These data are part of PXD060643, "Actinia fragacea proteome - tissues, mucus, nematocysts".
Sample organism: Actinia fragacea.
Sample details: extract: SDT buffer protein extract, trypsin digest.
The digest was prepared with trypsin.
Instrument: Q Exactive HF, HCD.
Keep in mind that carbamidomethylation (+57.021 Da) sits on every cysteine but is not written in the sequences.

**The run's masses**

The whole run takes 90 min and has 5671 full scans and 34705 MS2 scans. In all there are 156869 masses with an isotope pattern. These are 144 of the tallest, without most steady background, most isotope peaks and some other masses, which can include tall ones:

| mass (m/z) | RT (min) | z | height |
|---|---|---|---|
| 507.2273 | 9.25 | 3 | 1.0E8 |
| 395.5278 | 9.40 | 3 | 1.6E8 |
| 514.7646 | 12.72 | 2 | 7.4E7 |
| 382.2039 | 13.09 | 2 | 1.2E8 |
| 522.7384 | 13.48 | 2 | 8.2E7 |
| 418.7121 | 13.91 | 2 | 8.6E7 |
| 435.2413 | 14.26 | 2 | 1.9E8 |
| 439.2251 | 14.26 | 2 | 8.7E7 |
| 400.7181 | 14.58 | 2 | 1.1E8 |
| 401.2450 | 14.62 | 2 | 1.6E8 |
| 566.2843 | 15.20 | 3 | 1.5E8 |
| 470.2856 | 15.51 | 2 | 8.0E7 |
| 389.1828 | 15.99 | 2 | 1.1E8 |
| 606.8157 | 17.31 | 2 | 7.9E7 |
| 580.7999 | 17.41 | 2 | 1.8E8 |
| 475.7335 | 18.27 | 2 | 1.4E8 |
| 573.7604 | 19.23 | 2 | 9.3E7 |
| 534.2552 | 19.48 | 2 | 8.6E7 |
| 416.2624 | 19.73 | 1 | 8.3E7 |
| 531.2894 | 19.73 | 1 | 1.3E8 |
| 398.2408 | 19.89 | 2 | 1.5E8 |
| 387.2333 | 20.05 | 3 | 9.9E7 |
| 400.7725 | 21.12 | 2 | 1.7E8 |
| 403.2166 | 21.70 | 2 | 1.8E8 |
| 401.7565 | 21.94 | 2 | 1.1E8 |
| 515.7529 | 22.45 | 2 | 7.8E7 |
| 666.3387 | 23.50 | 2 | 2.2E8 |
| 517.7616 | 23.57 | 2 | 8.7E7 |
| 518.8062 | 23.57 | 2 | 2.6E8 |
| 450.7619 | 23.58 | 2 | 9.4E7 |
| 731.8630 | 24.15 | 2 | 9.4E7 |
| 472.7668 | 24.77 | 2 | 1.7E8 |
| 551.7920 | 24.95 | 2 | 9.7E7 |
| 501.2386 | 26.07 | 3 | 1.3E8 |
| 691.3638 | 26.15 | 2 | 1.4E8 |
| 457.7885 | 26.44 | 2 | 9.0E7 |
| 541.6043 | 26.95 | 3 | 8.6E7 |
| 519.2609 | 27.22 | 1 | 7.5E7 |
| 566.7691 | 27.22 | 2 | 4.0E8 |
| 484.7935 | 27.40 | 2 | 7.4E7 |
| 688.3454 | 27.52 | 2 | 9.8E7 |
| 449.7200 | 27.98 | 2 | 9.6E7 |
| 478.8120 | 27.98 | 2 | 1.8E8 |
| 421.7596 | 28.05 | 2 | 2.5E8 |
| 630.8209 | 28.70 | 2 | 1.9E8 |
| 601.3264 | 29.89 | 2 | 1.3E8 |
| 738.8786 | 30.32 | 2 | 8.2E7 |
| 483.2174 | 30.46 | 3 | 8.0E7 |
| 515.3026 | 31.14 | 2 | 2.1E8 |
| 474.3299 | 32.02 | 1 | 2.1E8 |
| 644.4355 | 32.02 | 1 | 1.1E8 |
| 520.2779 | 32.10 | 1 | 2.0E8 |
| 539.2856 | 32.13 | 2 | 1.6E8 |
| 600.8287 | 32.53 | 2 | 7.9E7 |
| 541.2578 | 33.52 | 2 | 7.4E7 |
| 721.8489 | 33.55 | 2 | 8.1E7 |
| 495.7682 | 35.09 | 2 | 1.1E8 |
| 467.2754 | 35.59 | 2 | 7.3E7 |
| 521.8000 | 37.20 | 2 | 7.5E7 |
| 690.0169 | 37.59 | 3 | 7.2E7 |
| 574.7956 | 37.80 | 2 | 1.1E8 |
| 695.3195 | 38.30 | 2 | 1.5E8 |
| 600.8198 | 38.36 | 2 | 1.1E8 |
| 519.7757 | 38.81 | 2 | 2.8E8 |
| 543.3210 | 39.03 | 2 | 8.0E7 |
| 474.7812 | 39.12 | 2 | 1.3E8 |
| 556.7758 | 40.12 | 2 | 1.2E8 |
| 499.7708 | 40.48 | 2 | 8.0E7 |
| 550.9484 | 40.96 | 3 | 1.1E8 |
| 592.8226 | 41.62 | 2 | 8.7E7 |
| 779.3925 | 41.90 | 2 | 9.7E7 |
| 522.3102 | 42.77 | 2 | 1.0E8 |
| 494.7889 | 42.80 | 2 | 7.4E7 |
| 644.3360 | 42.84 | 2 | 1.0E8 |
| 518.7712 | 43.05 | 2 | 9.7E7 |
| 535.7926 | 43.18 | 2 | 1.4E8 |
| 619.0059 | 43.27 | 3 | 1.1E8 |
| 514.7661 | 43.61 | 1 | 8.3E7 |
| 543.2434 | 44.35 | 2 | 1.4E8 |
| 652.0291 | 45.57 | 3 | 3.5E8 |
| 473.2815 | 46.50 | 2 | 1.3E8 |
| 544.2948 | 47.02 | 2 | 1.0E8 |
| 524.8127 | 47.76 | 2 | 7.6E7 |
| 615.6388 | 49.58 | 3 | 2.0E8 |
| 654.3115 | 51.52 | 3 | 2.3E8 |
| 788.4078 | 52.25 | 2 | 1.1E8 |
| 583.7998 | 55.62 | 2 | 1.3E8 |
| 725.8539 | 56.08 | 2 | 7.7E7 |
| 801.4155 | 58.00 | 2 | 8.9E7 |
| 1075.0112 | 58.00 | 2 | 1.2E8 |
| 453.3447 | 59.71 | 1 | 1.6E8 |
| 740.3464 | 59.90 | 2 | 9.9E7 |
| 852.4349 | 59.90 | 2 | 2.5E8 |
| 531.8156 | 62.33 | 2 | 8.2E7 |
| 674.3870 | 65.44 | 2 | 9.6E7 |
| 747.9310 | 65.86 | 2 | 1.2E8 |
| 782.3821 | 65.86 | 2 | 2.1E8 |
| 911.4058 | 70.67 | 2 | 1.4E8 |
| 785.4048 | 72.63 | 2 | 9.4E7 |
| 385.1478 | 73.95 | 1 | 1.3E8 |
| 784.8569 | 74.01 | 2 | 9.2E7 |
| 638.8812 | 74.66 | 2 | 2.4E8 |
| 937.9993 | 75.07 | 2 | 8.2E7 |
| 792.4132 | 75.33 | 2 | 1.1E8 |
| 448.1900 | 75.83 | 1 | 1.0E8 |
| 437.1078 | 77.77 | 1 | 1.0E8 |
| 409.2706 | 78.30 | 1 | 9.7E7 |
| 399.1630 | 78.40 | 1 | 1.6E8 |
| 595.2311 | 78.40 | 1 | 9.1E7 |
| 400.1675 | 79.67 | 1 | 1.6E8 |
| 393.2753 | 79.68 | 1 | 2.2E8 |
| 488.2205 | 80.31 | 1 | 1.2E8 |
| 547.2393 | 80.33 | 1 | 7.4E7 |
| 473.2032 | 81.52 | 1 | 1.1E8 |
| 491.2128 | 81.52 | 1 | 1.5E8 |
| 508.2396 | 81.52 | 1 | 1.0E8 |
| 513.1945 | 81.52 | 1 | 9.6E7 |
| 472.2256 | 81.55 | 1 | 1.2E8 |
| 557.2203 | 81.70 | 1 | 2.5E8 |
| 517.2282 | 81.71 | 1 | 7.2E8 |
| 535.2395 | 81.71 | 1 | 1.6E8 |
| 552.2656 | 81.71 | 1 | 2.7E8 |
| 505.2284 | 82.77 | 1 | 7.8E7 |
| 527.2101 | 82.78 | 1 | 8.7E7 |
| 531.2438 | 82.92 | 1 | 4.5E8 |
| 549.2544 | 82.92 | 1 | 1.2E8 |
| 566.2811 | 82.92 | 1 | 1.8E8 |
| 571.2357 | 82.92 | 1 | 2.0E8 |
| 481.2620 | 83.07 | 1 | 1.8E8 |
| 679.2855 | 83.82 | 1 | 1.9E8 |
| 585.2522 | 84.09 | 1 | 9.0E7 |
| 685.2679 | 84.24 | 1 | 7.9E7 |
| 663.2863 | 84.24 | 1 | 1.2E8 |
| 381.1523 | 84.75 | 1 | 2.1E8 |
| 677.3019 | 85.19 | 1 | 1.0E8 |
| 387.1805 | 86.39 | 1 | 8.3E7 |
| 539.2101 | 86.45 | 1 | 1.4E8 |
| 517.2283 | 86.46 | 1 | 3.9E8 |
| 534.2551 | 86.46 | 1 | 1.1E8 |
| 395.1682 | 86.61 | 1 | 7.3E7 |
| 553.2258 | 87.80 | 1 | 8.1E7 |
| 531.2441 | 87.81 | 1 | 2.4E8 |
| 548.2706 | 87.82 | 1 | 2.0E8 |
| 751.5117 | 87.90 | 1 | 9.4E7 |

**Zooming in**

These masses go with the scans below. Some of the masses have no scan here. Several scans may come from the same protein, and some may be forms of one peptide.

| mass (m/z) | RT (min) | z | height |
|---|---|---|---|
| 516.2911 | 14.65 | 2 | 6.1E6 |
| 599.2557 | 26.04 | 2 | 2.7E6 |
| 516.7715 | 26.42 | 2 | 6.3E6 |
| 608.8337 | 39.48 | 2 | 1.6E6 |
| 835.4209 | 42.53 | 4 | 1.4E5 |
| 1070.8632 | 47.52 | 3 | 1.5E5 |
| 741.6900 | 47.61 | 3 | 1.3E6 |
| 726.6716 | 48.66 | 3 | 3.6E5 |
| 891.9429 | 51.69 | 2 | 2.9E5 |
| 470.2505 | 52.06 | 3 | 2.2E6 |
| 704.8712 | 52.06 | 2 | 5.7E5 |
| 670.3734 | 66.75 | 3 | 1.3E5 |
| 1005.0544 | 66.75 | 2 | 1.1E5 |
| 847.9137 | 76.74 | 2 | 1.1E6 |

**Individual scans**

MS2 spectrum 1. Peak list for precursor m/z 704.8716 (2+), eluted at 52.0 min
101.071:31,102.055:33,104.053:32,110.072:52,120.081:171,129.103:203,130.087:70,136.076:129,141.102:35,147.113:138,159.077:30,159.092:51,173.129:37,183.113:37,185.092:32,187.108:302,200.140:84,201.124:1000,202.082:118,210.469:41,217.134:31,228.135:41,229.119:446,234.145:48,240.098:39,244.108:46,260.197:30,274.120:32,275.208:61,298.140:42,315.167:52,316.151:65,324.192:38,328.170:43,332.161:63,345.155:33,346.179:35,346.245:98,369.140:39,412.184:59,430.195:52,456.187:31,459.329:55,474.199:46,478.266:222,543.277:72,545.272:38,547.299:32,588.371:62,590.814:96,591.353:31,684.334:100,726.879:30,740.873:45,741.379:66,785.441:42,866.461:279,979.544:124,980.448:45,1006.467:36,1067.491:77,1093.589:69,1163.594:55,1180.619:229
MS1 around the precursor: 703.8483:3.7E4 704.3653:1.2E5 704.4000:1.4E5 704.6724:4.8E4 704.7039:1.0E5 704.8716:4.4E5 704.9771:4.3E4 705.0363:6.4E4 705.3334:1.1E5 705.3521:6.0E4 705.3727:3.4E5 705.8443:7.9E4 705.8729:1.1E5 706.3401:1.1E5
Identified fragments:
* 102.055 = immonium E
* 129.103 = y1-H2O
* 130.087 = y1-NH3
* 136.076 = immonium Y
* 147.113 = y1
* 200.140 = internal-AK
* 201.124 = a2
* 202.082 = internal-SN
* 228.135 = internal-NL
* 229.119 = b2
* 275.208 = y2
* 298.140 = b3-H2O
* 315.167 = internal-ISN
* 316.151 = b3
* 346.245 = y3
* 412.184 = b4-H2O
* 430.195 = b4
* 459.329 = y4
* 543.277 = b5
* 547.299 = y9(2+)
* 588.371 = y5
* 590.814 = y10(2+)
* 866.461 = y7
* 979.544 = y8
* 1093.589 = y9
* 1163.594 = y10-NH3
* 1180.619 = y10
Proposed peptide: DISNLYDEIAKK
Confidence in the match: 0.99
Protein: Talin-2-like (LOC116304195, A0A6P8IU60, Actinia tenebrosa)

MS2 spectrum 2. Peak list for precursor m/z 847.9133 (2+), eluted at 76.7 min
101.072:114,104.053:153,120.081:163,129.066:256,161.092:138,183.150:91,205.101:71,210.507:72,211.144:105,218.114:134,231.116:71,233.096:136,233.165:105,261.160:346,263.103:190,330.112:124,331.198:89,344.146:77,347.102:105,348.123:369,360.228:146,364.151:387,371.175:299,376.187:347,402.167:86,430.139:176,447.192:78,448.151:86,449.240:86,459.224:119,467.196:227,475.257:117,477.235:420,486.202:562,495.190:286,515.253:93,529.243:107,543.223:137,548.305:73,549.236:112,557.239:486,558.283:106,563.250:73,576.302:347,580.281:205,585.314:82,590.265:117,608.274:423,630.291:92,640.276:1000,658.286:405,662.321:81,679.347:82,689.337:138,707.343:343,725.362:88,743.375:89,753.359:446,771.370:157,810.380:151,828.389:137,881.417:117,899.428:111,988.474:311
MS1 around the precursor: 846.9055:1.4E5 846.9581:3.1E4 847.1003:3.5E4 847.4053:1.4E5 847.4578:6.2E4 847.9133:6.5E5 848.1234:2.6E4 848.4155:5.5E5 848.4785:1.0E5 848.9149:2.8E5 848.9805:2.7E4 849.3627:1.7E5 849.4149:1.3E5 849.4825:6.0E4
Identified fragments:
* 104.053 = immonium M
* 120.081 = immonium F
* 161.092 = y2
* 205.101 = a2
* 218.114 = y3
* 233.096 = b2
* 330.112 = b3-H2O
* 331.198 = y4
* 347.102 = internal-CDA
* 348.123 = b3
* 360.228 = internal-FLV
* 364.151 = internal-TDF
* 371.175 = internal-PLC
* 376.187 = internal-DFL
* 448.151 = internal-CDAT
* 467.196 = a4
* 475.257 = internal-DFLV
* 477.235 = internal-TDFL
* 486.202 = internal-PLCD
* 495.190 = b4
* 557.239 = internal-PLCDA
* 580.281 = a5
* 590.265 = b5-H2O
* 608.274 = b5
* 658.286 = internal-PLCDAT
* 679.347 = a6
* 689.337 = b6-H2O
* 707.343 = b6
* 988.474 = y10
Proposed peptide: MTDFLVPLCDATIGAA
Confidence in the match: 0.99
Protein: Talin-2-like (LOC116304195, A0A6P8IU60, Actinia tenebrosa)

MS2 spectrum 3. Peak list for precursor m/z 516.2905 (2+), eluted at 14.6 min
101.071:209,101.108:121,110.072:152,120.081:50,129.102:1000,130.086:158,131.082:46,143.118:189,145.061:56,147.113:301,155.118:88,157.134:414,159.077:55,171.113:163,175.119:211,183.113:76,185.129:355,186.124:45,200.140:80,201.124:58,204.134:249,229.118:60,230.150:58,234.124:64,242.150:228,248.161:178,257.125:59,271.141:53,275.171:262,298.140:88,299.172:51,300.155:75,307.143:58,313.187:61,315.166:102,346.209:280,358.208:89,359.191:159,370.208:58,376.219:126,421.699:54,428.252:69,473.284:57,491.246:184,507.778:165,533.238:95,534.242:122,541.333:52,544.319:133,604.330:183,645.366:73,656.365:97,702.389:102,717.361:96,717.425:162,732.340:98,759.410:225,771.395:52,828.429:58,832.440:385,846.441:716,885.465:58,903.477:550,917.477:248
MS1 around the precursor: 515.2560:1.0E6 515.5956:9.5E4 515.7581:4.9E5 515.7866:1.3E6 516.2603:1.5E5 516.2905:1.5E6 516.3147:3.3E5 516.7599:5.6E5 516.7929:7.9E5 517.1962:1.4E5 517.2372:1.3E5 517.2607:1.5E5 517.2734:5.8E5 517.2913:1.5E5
Identified fragments:
* 101.071 = immonium Q
* 101.108 = a1
* 129.102 = y1-H2O
* 130.086 = y1-NH3
* 147.113 = y1
* 183.113 = b2-NH3
* 200.140 = b2
* 230.150 = y2-H2O
* 248.161 = y2
* 298.140 = b3-NH3
* 300.155 = internal-ADL
* 315.166 = b3
* 358.208 = y3-H2O
* 359.191 = y3-NH3
* 376.219 = y3
* 428.252 = b4
* 491.246 = y4
* 507.778 = precursor-NH3(2+)
* 541.333 = b5
* 604.330 = y5
* 656.365 = b6
* 832.440 = y7
* 885.465 = b8
* 903.477 = y8
Proposed peptide: KADLLDQTK
Confidence in the match: 0.99
Protein: Talin-2-like (LOC116304195, A0A6P8IU60, Actinia tenebrosa)

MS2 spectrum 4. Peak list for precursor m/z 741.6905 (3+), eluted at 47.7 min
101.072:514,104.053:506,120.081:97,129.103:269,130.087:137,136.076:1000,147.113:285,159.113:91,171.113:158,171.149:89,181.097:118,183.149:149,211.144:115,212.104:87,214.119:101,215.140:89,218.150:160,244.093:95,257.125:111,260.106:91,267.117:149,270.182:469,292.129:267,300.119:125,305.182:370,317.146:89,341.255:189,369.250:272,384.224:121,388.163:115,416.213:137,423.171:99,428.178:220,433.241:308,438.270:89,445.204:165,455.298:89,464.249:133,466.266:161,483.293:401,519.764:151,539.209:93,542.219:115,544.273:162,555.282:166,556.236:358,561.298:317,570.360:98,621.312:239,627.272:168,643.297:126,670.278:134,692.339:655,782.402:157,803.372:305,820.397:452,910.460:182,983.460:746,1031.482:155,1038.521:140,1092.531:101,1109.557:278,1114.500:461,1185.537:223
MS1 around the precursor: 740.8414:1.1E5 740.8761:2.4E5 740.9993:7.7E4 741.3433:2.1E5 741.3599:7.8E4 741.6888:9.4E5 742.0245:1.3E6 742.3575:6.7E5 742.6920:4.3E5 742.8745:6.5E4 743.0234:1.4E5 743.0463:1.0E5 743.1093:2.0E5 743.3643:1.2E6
Identified fragments:
* 101.072 = immonium Q
* 104.053 = immonium M
* 129.103 = y1-H2O
* 130.087 = y1-NH3
* 136.076 = immonium Y
* 147.113 = y1
* 171.113 = b2
* 212.104 = internal-NP
* 214.119 = internal-VN
* 218.150 = y2
* 244.093 = internal-DQ
* 257.125 = internal-QQ
* 260.106 = internal-QM
* 270.182 = b3
* 292.129 = internal-YQ
* 300.119 = internal-PSD
* 305.182 = y3
* 341.255 = a4
* 369.250 = b4
* 388.163 = internal-QMQ
* 416.213 = y4-NH3
* 423.171 = internal-MYQ
* 428.178 = internal-PSDQ
* 433.241 = y4
* 455.298 = a5
* 466.266 = b5-NH3
* 483.293 = b5
* 544.273 = y5-NH3
* 556.236 = internal-PSDQQ
* 561.298 = y5
* 627.272 = internal-PSDQQA
* 692.339 = y6
* 782.402 = b8
* 803.372 = y7-NH3
* 820.397 = y7
* 910.460 = b9
* 983.460 = y8
* 1038.521 = b10
* 1092.531 = b11-NH3
* 1109.557 = b11
* 1114.500 = y9
* 1185.537 = y10
Proposed peptide: IGVVNPSDQQAMYQMQQSAK
Confidence in the match: 0.99
Protein: Talin-2-like (LOC116304195, A0A6P8IU60, Actinia tenebrosa)

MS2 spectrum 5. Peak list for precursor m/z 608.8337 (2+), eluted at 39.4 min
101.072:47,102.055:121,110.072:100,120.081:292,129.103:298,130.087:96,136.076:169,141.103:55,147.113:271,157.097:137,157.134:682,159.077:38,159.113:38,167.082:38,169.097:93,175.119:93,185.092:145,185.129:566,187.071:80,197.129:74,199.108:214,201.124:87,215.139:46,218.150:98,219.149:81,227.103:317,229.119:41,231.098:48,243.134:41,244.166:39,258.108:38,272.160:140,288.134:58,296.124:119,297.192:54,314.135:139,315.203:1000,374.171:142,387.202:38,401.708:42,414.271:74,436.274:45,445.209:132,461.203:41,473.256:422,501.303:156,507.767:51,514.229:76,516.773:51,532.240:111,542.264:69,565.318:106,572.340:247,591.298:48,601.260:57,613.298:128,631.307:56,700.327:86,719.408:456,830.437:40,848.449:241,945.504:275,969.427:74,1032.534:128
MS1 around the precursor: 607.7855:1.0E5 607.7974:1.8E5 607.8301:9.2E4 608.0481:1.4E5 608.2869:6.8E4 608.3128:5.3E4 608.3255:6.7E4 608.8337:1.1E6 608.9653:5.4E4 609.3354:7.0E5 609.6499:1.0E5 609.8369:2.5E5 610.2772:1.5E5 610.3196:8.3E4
Identified fragments:
* 102.055 = immonium E
* 120.081 = immonium F
* 129.103 = y1-H2O
* 130.087 = y1-NH3
* 141.103 = internal-PA-CO
* 147.113 = y1
* 157.097 = internal-SP-CO
* 157.134 = a2
* 159.077 = internal-AS
* 167.082 = internal-SP-H2O
* 169.097 = internal-PA
* 185.092 = internal-SP
* 185.129 = b2
* 197.129 = internal-VP
* 199.108 = internal-PE-CO
* 201.124 = y2-NH3
* 218.150 = y2
* 227.103 = internal-PE
* 244.166 = a3
* 272.160 = b3
* 296.124 = internal-SPE-H2O
* 297.192 = y3-H2O
* 314.135 = internal-SPE
* 315.203 = y3
* 374.171 = internal-PEF
* 414.271 = y4
* 445.209 = internal-PEFA
* 461.203 = internal-SPEF
* 473.256 = y9(2+)
* 501.303 = y5
* 507.767 = y10-H2O(2+)
* 516.773 = y10(2+)
* 532.240 = internal-PEFAS
* 572.340 = y6
* 631.307 = internal-PEFASV
* 719.408 = y7
* 830.437 = y8-H2O
* 848.449 = y8
* 945.504 = y9
* 1032.534 = y10
Proposed peptide: ALSPEFASVPAK
Confidence in the match: 0.99
Protein: Talin-2-like (LOC116304195, A0A6P8IU60, Actinia tenebrosa)

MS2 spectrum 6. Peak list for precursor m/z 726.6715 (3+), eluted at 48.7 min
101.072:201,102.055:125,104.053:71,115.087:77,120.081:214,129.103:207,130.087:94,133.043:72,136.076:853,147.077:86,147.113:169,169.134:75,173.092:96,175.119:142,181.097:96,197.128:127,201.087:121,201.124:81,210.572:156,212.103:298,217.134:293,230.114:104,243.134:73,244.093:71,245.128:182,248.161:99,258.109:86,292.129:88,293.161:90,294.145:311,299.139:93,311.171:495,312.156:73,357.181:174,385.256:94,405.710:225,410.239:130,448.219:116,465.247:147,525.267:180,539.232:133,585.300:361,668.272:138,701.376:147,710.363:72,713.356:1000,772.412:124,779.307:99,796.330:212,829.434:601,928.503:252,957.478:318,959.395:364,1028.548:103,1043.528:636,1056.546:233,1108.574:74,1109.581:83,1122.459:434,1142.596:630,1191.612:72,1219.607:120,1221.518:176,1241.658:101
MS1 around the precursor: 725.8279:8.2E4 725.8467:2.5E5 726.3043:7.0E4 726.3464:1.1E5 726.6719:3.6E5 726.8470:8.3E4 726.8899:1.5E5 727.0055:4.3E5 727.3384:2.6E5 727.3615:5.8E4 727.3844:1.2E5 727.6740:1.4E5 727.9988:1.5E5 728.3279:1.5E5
Identified fragments:
* 101.072 = immonium Q
* 102.055 = immonium E
* 104.053 = immonium M
* 120.081 = immonium F
* 129.103 = y1-H2O
* 130.087 = y1-NH3
* 133.043 = immonium C(cam)
* 136.076 = immonium Y
* 147.113 = y1
* 173.092 = internal-EA-CO
* 181.097 = y3-H2O(2+)
* 201.087 = internal-EA
* 217.134 = internal-PF-CO
* 230.114 = internal-QE-CO
* 244.093 = internal-DQ
* 245.128 = internal-PF
* 248.161 = y2
* 258.109 = internal-QE
* 292.129 = internal-YQ
* 357.181 = b6(2+)
* 405.710 = b7(2+)
* 539.232 = y4
* 585.300 = b5
* 668.272 = y5
* 713.356 = b6
* 779.307 = y6-NH3
* 796.330 = y6
* 957.478 = b8
* 959.395 = y7
* 1028.548 = a9
* 1056.546 = b9
* 1122.459 = y8
* 1191.612 = a10
* 1219.607 = b10
* 1221.518 = y9
Proposed peptide: IREADQPFVYYQECMTK
Confidence in the match: 0.99
Protein: Talin-2-like (LOC116304195, A0A6P8IU60, Actinia tenebrosa)

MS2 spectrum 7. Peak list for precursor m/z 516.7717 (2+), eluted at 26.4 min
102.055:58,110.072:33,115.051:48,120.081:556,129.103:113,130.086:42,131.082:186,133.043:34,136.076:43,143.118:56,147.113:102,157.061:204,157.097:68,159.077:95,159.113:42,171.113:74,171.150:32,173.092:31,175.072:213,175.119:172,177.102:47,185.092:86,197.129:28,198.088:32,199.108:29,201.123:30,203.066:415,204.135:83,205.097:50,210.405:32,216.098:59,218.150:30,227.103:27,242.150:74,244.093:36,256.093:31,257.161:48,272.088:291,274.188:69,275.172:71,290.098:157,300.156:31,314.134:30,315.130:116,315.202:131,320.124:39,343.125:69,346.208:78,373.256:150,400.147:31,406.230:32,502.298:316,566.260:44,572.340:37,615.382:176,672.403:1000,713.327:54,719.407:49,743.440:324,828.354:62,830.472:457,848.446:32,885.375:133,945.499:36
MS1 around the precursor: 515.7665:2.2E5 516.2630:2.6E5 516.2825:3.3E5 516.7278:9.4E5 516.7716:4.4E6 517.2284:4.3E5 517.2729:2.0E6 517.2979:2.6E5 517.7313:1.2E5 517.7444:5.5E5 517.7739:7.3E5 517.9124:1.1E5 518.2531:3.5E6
Against scan 5, the neutral mass is about 184.12 Da lighter. The peaks in common include scan 5's y1, y2, y3, y6, y7, y8 and y9.
Identified fragments:
* 102.055 = immonium E
* 120.081 = immonium F
* 129.103 = y1-H2O
* 130.086 = y1-NH3
* 147.113 = y1
* 157.097 = a2
* 185.092 = b2
* 201.123 = y2-NH3
* 218.150 = y2
* 242.150 = y5-H2O(2+)
* 314.134 = b3
* 315.202 = y3
* 572.340 = y6
* 719.407 = y7
* 848.446 = y8
* 945.499 = y9
Proposed peptide: SPEFASVPAK
Confidence in the match: 0.90
Protein: Talin-2-like (LOC116304195, A0A6P8IU60, Actinia tenebrosa)

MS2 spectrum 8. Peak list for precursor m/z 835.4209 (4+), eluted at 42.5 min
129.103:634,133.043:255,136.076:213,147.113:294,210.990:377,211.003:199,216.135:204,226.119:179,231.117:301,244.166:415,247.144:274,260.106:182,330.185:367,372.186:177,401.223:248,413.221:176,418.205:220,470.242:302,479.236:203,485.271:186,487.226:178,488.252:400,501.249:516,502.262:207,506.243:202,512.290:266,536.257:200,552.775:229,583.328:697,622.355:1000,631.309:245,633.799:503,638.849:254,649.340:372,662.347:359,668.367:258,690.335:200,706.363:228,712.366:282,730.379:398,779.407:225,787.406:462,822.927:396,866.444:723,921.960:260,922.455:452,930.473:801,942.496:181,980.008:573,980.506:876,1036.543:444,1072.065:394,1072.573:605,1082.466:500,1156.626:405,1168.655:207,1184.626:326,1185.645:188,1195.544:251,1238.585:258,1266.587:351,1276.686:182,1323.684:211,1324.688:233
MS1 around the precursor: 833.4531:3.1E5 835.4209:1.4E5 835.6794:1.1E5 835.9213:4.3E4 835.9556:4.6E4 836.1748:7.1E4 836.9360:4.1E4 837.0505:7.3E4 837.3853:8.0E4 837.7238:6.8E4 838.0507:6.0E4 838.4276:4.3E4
Identified fragments:
* 129.103 = y1-H2O
* 133.043 = immonium C(cam)
* 136.076 = immonium Y
* 147.113 = y1
* 216.135 = internal-SK
* 231.117 = b4-H2O(2+)
* 418.205 = b8(2+)
* 479.236 = b4
* 536.257 = b5
* 622.355 = y5
* 633.799 = b12(2+)
* 649.340 = b6
* 690.335 = b13(2+)
* 706.363 = b7
* 787.406 = y14(2+)
* 822.927 = y15(2+)
* 866.444 = y16(2+)
* 921.960 = y17-NH3(2+)
* 922.455 = y17-NH3(2+) M+1
* 930.473 = y17(2+)
* 980.008 = y18(2+)
* 980.506 = y18(2+) M+1
* 1036.543 = y19(2+)
* 1072.065 = y20(2+)
* 1072.573 = y20(2+) M+1
* 1082.466 = b10
* 1195.544 = b11
* 1266.587 = b12
Proposed peptide: HNVQGLGESCIALVQSAGAVQNRPNDPYSKK at M+1
Confidence in the match: 0.99
Protein: Talin-2-like (LOC116304195, A0A6P8IU60, Actinia tenebrosa)

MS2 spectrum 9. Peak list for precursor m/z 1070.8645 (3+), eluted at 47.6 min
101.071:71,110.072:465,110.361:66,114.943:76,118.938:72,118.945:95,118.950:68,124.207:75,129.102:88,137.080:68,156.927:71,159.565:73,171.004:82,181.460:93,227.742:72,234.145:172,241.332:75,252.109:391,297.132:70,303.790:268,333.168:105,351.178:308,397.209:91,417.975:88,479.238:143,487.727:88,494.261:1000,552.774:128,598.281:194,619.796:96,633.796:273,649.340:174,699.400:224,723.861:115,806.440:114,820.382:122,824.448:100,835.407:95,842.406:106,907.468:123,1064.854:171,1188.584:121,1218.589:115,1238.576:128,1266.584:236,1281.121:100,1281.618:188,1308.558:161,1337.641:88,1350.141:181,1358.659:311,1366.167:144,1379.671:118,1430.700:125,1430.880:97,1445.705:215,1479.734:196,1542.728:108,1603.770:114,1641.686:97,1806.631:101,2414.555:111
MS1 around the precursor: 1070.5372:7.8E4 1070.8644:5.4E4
Identified fragments:
* 101.071 = immonium Q
* 110.072 = immonium H
* 129.102 = y1-H2O
* 234.145 = y2
* 252.109 = b2
* 333.168 = b3-H2O
* 351.178 = b3
* 397.209 = y3
* 479.238 = b4
* 494.261 = y4
* 598.281 = b11(2+)
* 633.796 = b12(2+)
* 649.340 = b6
* 820.382 = y7
* 835.407 = b8
* 1064.854 = precursor-NH3(3+)
* 1218.589 = y10
* 1266.584 = b12
* 1281.121 = y24(2+)
* 1281.618 = y24(2+) M+1
* 1350.141 = b26-NH3(2+)
* 1358.659 = b26(2+)
* 1366.167 = y26(2+)
* 1379.671 = b13
* 1445.705 = y13
* 1479.734 = y28(2+)
* 1603.770 = y15
Proposed peptide: HNVQGLGESCIALVQSAGAVQNRPNDPYSK at M+1
Confidence in the match: 0.95
Protein: Talin-2-like (LOC116304195, A0A6P8IU60, Actinia tenebrosa)

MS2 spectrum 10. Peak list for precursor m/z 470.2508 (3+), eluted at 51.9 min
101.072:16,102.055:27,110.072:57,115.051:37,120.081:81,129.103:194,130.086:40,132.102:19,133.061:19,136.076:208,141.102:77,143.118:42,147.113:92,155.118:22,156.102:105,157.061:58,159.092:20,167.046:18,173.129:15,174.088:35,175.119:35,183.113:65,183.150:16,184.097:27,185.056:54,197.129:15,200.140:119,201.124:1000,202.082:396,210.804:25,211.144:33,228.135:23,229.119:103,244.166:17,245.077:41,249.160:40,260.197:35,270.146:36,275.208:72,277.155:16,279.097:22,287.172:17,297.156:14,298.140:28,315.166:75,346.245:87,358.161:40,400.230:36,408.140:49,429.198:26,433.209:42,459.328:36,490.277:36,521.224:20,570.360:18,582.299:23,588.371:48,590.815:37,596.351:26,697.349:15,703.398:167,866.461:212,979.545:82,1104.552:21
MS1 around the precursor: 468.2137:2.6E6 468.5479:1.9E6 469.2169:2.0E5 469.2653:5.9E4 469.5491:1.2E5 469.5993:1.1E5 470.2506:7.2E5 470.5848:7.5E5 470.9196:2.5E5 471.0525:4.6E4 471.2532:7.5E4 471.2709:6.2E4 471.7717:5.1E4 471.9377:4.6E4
The same neutral mass as scan 1, in a different charge state and at about the same time. The peaks in common include scan 1's y1, y2, y3, y4, y5, y7, y8 and y10(2+).
Identified fragments:
* 102.055 = immonium E
* 129.103 = y1-H2O
* 130.086 = y1-NH3
* 136.076 = immonium Y
* 147.113 = y1
* 174.088 = internal-SN-CO
* 200.140 = internal-AK
* 201.124 = a2
* 202.082 = internal-SN
* 228.135 = internal-NL
* 229.119 = b2
* 245.077 = internal-DE
* 249.160 = internal-LY-CO
* 275.208 = y2
* 277.155 = internal-LY
* 279.097 = internal-YD
* 297.156 = internal-ISN-H2O
* 298.140 = b3-H2O
* 315.166 = internal-ISN
* 346.245 = y3
* 358.161 = internal-DEI
* 408.140 = internal-YDE
* 429.198 = internal-DEIA
* 459.328 = y4
* 490.277 = y8(2+)
* 521.224 = internal-LYDE
* 570.360 = y5-H2O
* 582.299 = y10-NH3(2+)
* 588.371 = y5
* 590.815 = y10(2+)
* 703.398 = y6
* 866.461 = y7
* 979.545 = y8
Proposed peptide: DISNLYDEIAKK
Confidence in the match: 0.99
Protein: Talin-2-like (LOC116304195, A0A6P8IU60, Actinia tenebrosa)

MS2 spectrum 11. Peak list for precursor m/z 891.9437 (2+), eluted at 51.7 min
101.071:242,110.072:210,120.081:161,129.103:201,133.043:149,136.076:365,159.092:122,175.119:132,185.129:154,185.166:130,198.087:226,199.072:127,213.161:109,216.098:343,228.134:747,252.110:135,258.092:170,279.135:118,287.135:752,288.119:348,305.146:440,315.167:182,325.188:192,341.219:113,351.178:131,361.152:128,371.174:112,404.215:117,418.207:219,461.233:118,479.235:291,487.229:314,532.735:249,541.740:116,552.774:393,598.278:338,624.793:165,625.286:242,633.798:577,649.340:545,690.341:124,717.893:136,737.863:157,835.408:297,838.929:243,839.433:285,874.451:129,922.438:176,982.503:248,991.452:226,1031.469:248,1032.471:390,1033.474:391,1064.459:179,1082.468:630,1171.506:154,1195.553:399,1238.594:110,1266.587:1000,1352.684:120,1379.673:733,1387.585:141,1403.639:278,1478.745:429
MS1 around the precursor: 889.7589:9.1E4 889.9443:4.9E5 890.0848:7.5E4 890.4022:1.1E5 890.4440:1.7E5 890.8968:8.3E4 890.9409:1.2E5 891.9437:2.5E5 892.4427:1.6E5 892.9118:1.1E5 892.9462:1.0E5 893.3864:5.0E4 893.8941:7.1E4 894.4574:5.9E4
Identified fragments:
* 101.071 = immonium Q
* 110.072 = immonium H
* 133.043 = immonium C(cam)
* 185.129 = internal-IA
* 185.166 = internal-LV-CO
* 198.087 = internal-QS-H2O
* 213.161 = internal-LV
* 216.098 = internal-QS
* 228.134 = internal-VQ
* 252.110 = b2
* 287.135 = y3-H2O
* 288.119 = y3-NH3
* 305.146 = y3
* 315.167 = internal-VQS
* 341.219 = internal-LVQ
* 351.178 = b3
* 361.152 = internal-SCI
* 404.215 = y4
* 418.207 = b8(2+)
* 479.235 = b4
* 532.735 = b10-H2O(2+)
* 541.740 = b10(2+)
* 598.278 = b11(2+)
* 624.793 = b12-H2O(2+)
* 625.286 = b12-NH3(2+)
* 633.798 = b12(2+)
* 649.340 = b6
* 690.341 = b13(2+)
* 835.408 = b8
* 922.438 = b9
* 1064.459 = b10-H2O
* 1082.468 = b10
* 1195.553 = b11
* 1238.594 = a12
* 1266.587 = b12
* 1379.673 = b13
* 1478.745 = b14
Proposed peptide: HNVQGLGESCIALVQSA
Confidence in the match: 0.99
Protein: Talin-2-like (LOC116304195, A0A6P8IU60, Actinia tenebrosa)

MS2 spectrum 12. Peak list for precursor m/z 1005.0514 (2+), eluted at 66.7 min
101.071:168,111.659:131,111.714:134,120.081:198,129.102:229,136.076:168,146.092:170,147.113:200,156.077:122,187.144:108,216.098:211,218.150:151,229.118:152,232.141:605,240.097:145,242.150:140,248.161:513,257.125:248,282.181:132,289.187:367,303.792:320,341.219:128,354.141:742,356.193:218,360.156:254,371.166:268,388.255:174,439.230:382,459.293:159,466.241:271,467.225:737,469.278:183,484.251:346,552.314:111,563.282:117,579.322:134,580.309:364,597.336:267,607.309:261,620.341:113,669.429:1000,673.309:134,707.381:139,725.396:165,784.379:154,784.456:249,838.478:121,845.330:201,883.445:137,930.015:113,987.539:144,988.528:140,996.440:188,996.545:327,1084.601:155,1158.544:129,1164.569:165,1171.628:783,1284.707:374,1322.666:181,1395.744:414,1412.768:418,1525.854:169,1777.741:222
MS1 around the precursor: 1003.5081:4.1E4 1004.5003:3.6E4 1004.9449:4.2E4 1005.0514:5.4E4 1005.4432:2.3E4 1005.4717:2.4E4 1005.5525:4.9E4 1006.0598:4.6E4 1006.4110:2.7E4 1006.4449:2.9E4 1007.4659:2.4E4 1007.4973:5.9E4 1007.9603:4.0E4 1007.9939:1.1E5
Identified fragments:
* 101.071 = a1
* 129.102 = y1-H2O
* 147.113 = y1
* 218.150 = y2
* 240.097 = b2-NH3
* 242.150 = internal-IQ
* 257.125 = b2
* 282.181 = internal-PLA
* 289.187 = y3
* 341.219 = internal-NLI
* 354.141 = b3-NH3
* 356.193 = internal-QNL
* 371.166 = b3
* 388.255 = y4
* 459.293 = y5
* 466.241 = b4-H2O
* 467.225 = b4-NH3
* 469.278 = internal-QNLI
* 484.251 = b4
* 579.322 = b5-H2O
* 580.309 = b5-NH3
* 597.336 = b5
* 669.429 = y7
* 707.381 = b6-H2O
* 725.396 = b6
* 784.456 = y8
* 838.478 = b7
* 996.545 = precursor-NH3(2+)
* 1084.601 = y11
* 1171.628 = y12
* 1284.707 = y13
* 1322.666 = b12-H2O
* 1395.744 = y14-NH3
* 1412.768 = y14
* 1525.854 = y15
Proposed peptide: QQNLIQISSNVDPLAVAAK
Confidence in the match: 0.99
Protein: Talin-2-like (LOC116304195, A0A6P8IU60, Actinia tenebrosa)

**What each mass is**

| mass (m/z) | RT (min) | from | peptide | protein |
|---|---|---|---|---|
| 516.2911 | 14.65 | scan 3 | KADLLDQTK | Talin-2-like (A0A6P8IU60) |
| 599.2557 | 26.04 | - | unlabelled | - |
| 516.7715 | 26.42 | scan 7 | SPEFASVPAK | Talin-2-like (A0A6P8IU60) |
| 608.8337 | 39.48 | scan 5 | ALSPEFASVPAK | Talin-2-like (A0A6P8IU60) |
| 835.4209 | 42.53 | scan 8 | HNVQGLGESCIALVQSAGAVQNRPNDPYSKK at M+1 | Talin-2-like (A0A6P8IU60) |
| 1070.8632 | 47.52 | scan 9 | HNVQGLGESCIALVQSAGAVQNRPNDPYSK at M+1 | Talin-2-like (A0A6P8IU60) |
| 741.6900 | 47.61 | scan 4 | IGVVNPSDQQAMYQMQQSAK | Talin-2-like (A0A6P8IU60) |
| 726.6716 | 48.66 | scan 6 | IREADQPFVYYQECMTK | Talin-2-like (A0A6P8IU60) |
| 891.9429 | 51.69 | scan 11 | HNVQGLGESCIALVQSA | Talin-2-like (A0A6P8IU60) |
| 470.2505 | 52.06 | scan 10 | DISNLYDEIAKK | Talin-2-like (A0A6P8IU60) |
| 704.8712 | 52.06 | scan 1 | DISNLYDEIAKK | Talin-2-like (A0A6P8IU60) |
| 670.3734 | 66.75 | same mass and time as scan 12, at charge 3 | QQNLIQISSNVDPLAVAAK | Talin-2-like (A0A6P8IU60) |
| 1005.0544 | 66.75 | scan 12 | QQNLIQISSNVDPLAVAAK | Talin-2-like (A0A6P8IU60) |
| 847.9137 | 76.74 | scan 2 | MTDFLVPLCDATIGAA | Talin-2-like (A0A6P8IU60) |

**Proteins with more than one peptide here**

- Scans 1, 2, 3, 4, 5, 6, 7, 8, 9, 10, 11 and 12: 11 peptides of Talin-2-like (LOC116304195, A0A6P8IU60, Actinia tenebrosa). These scans cover residues 1597-1608, 1640-1659, 1724-1742, 1755-1770, 1779-1787, 1870-1886, 1915-1926 and 1945-1975 of its 2562 residues.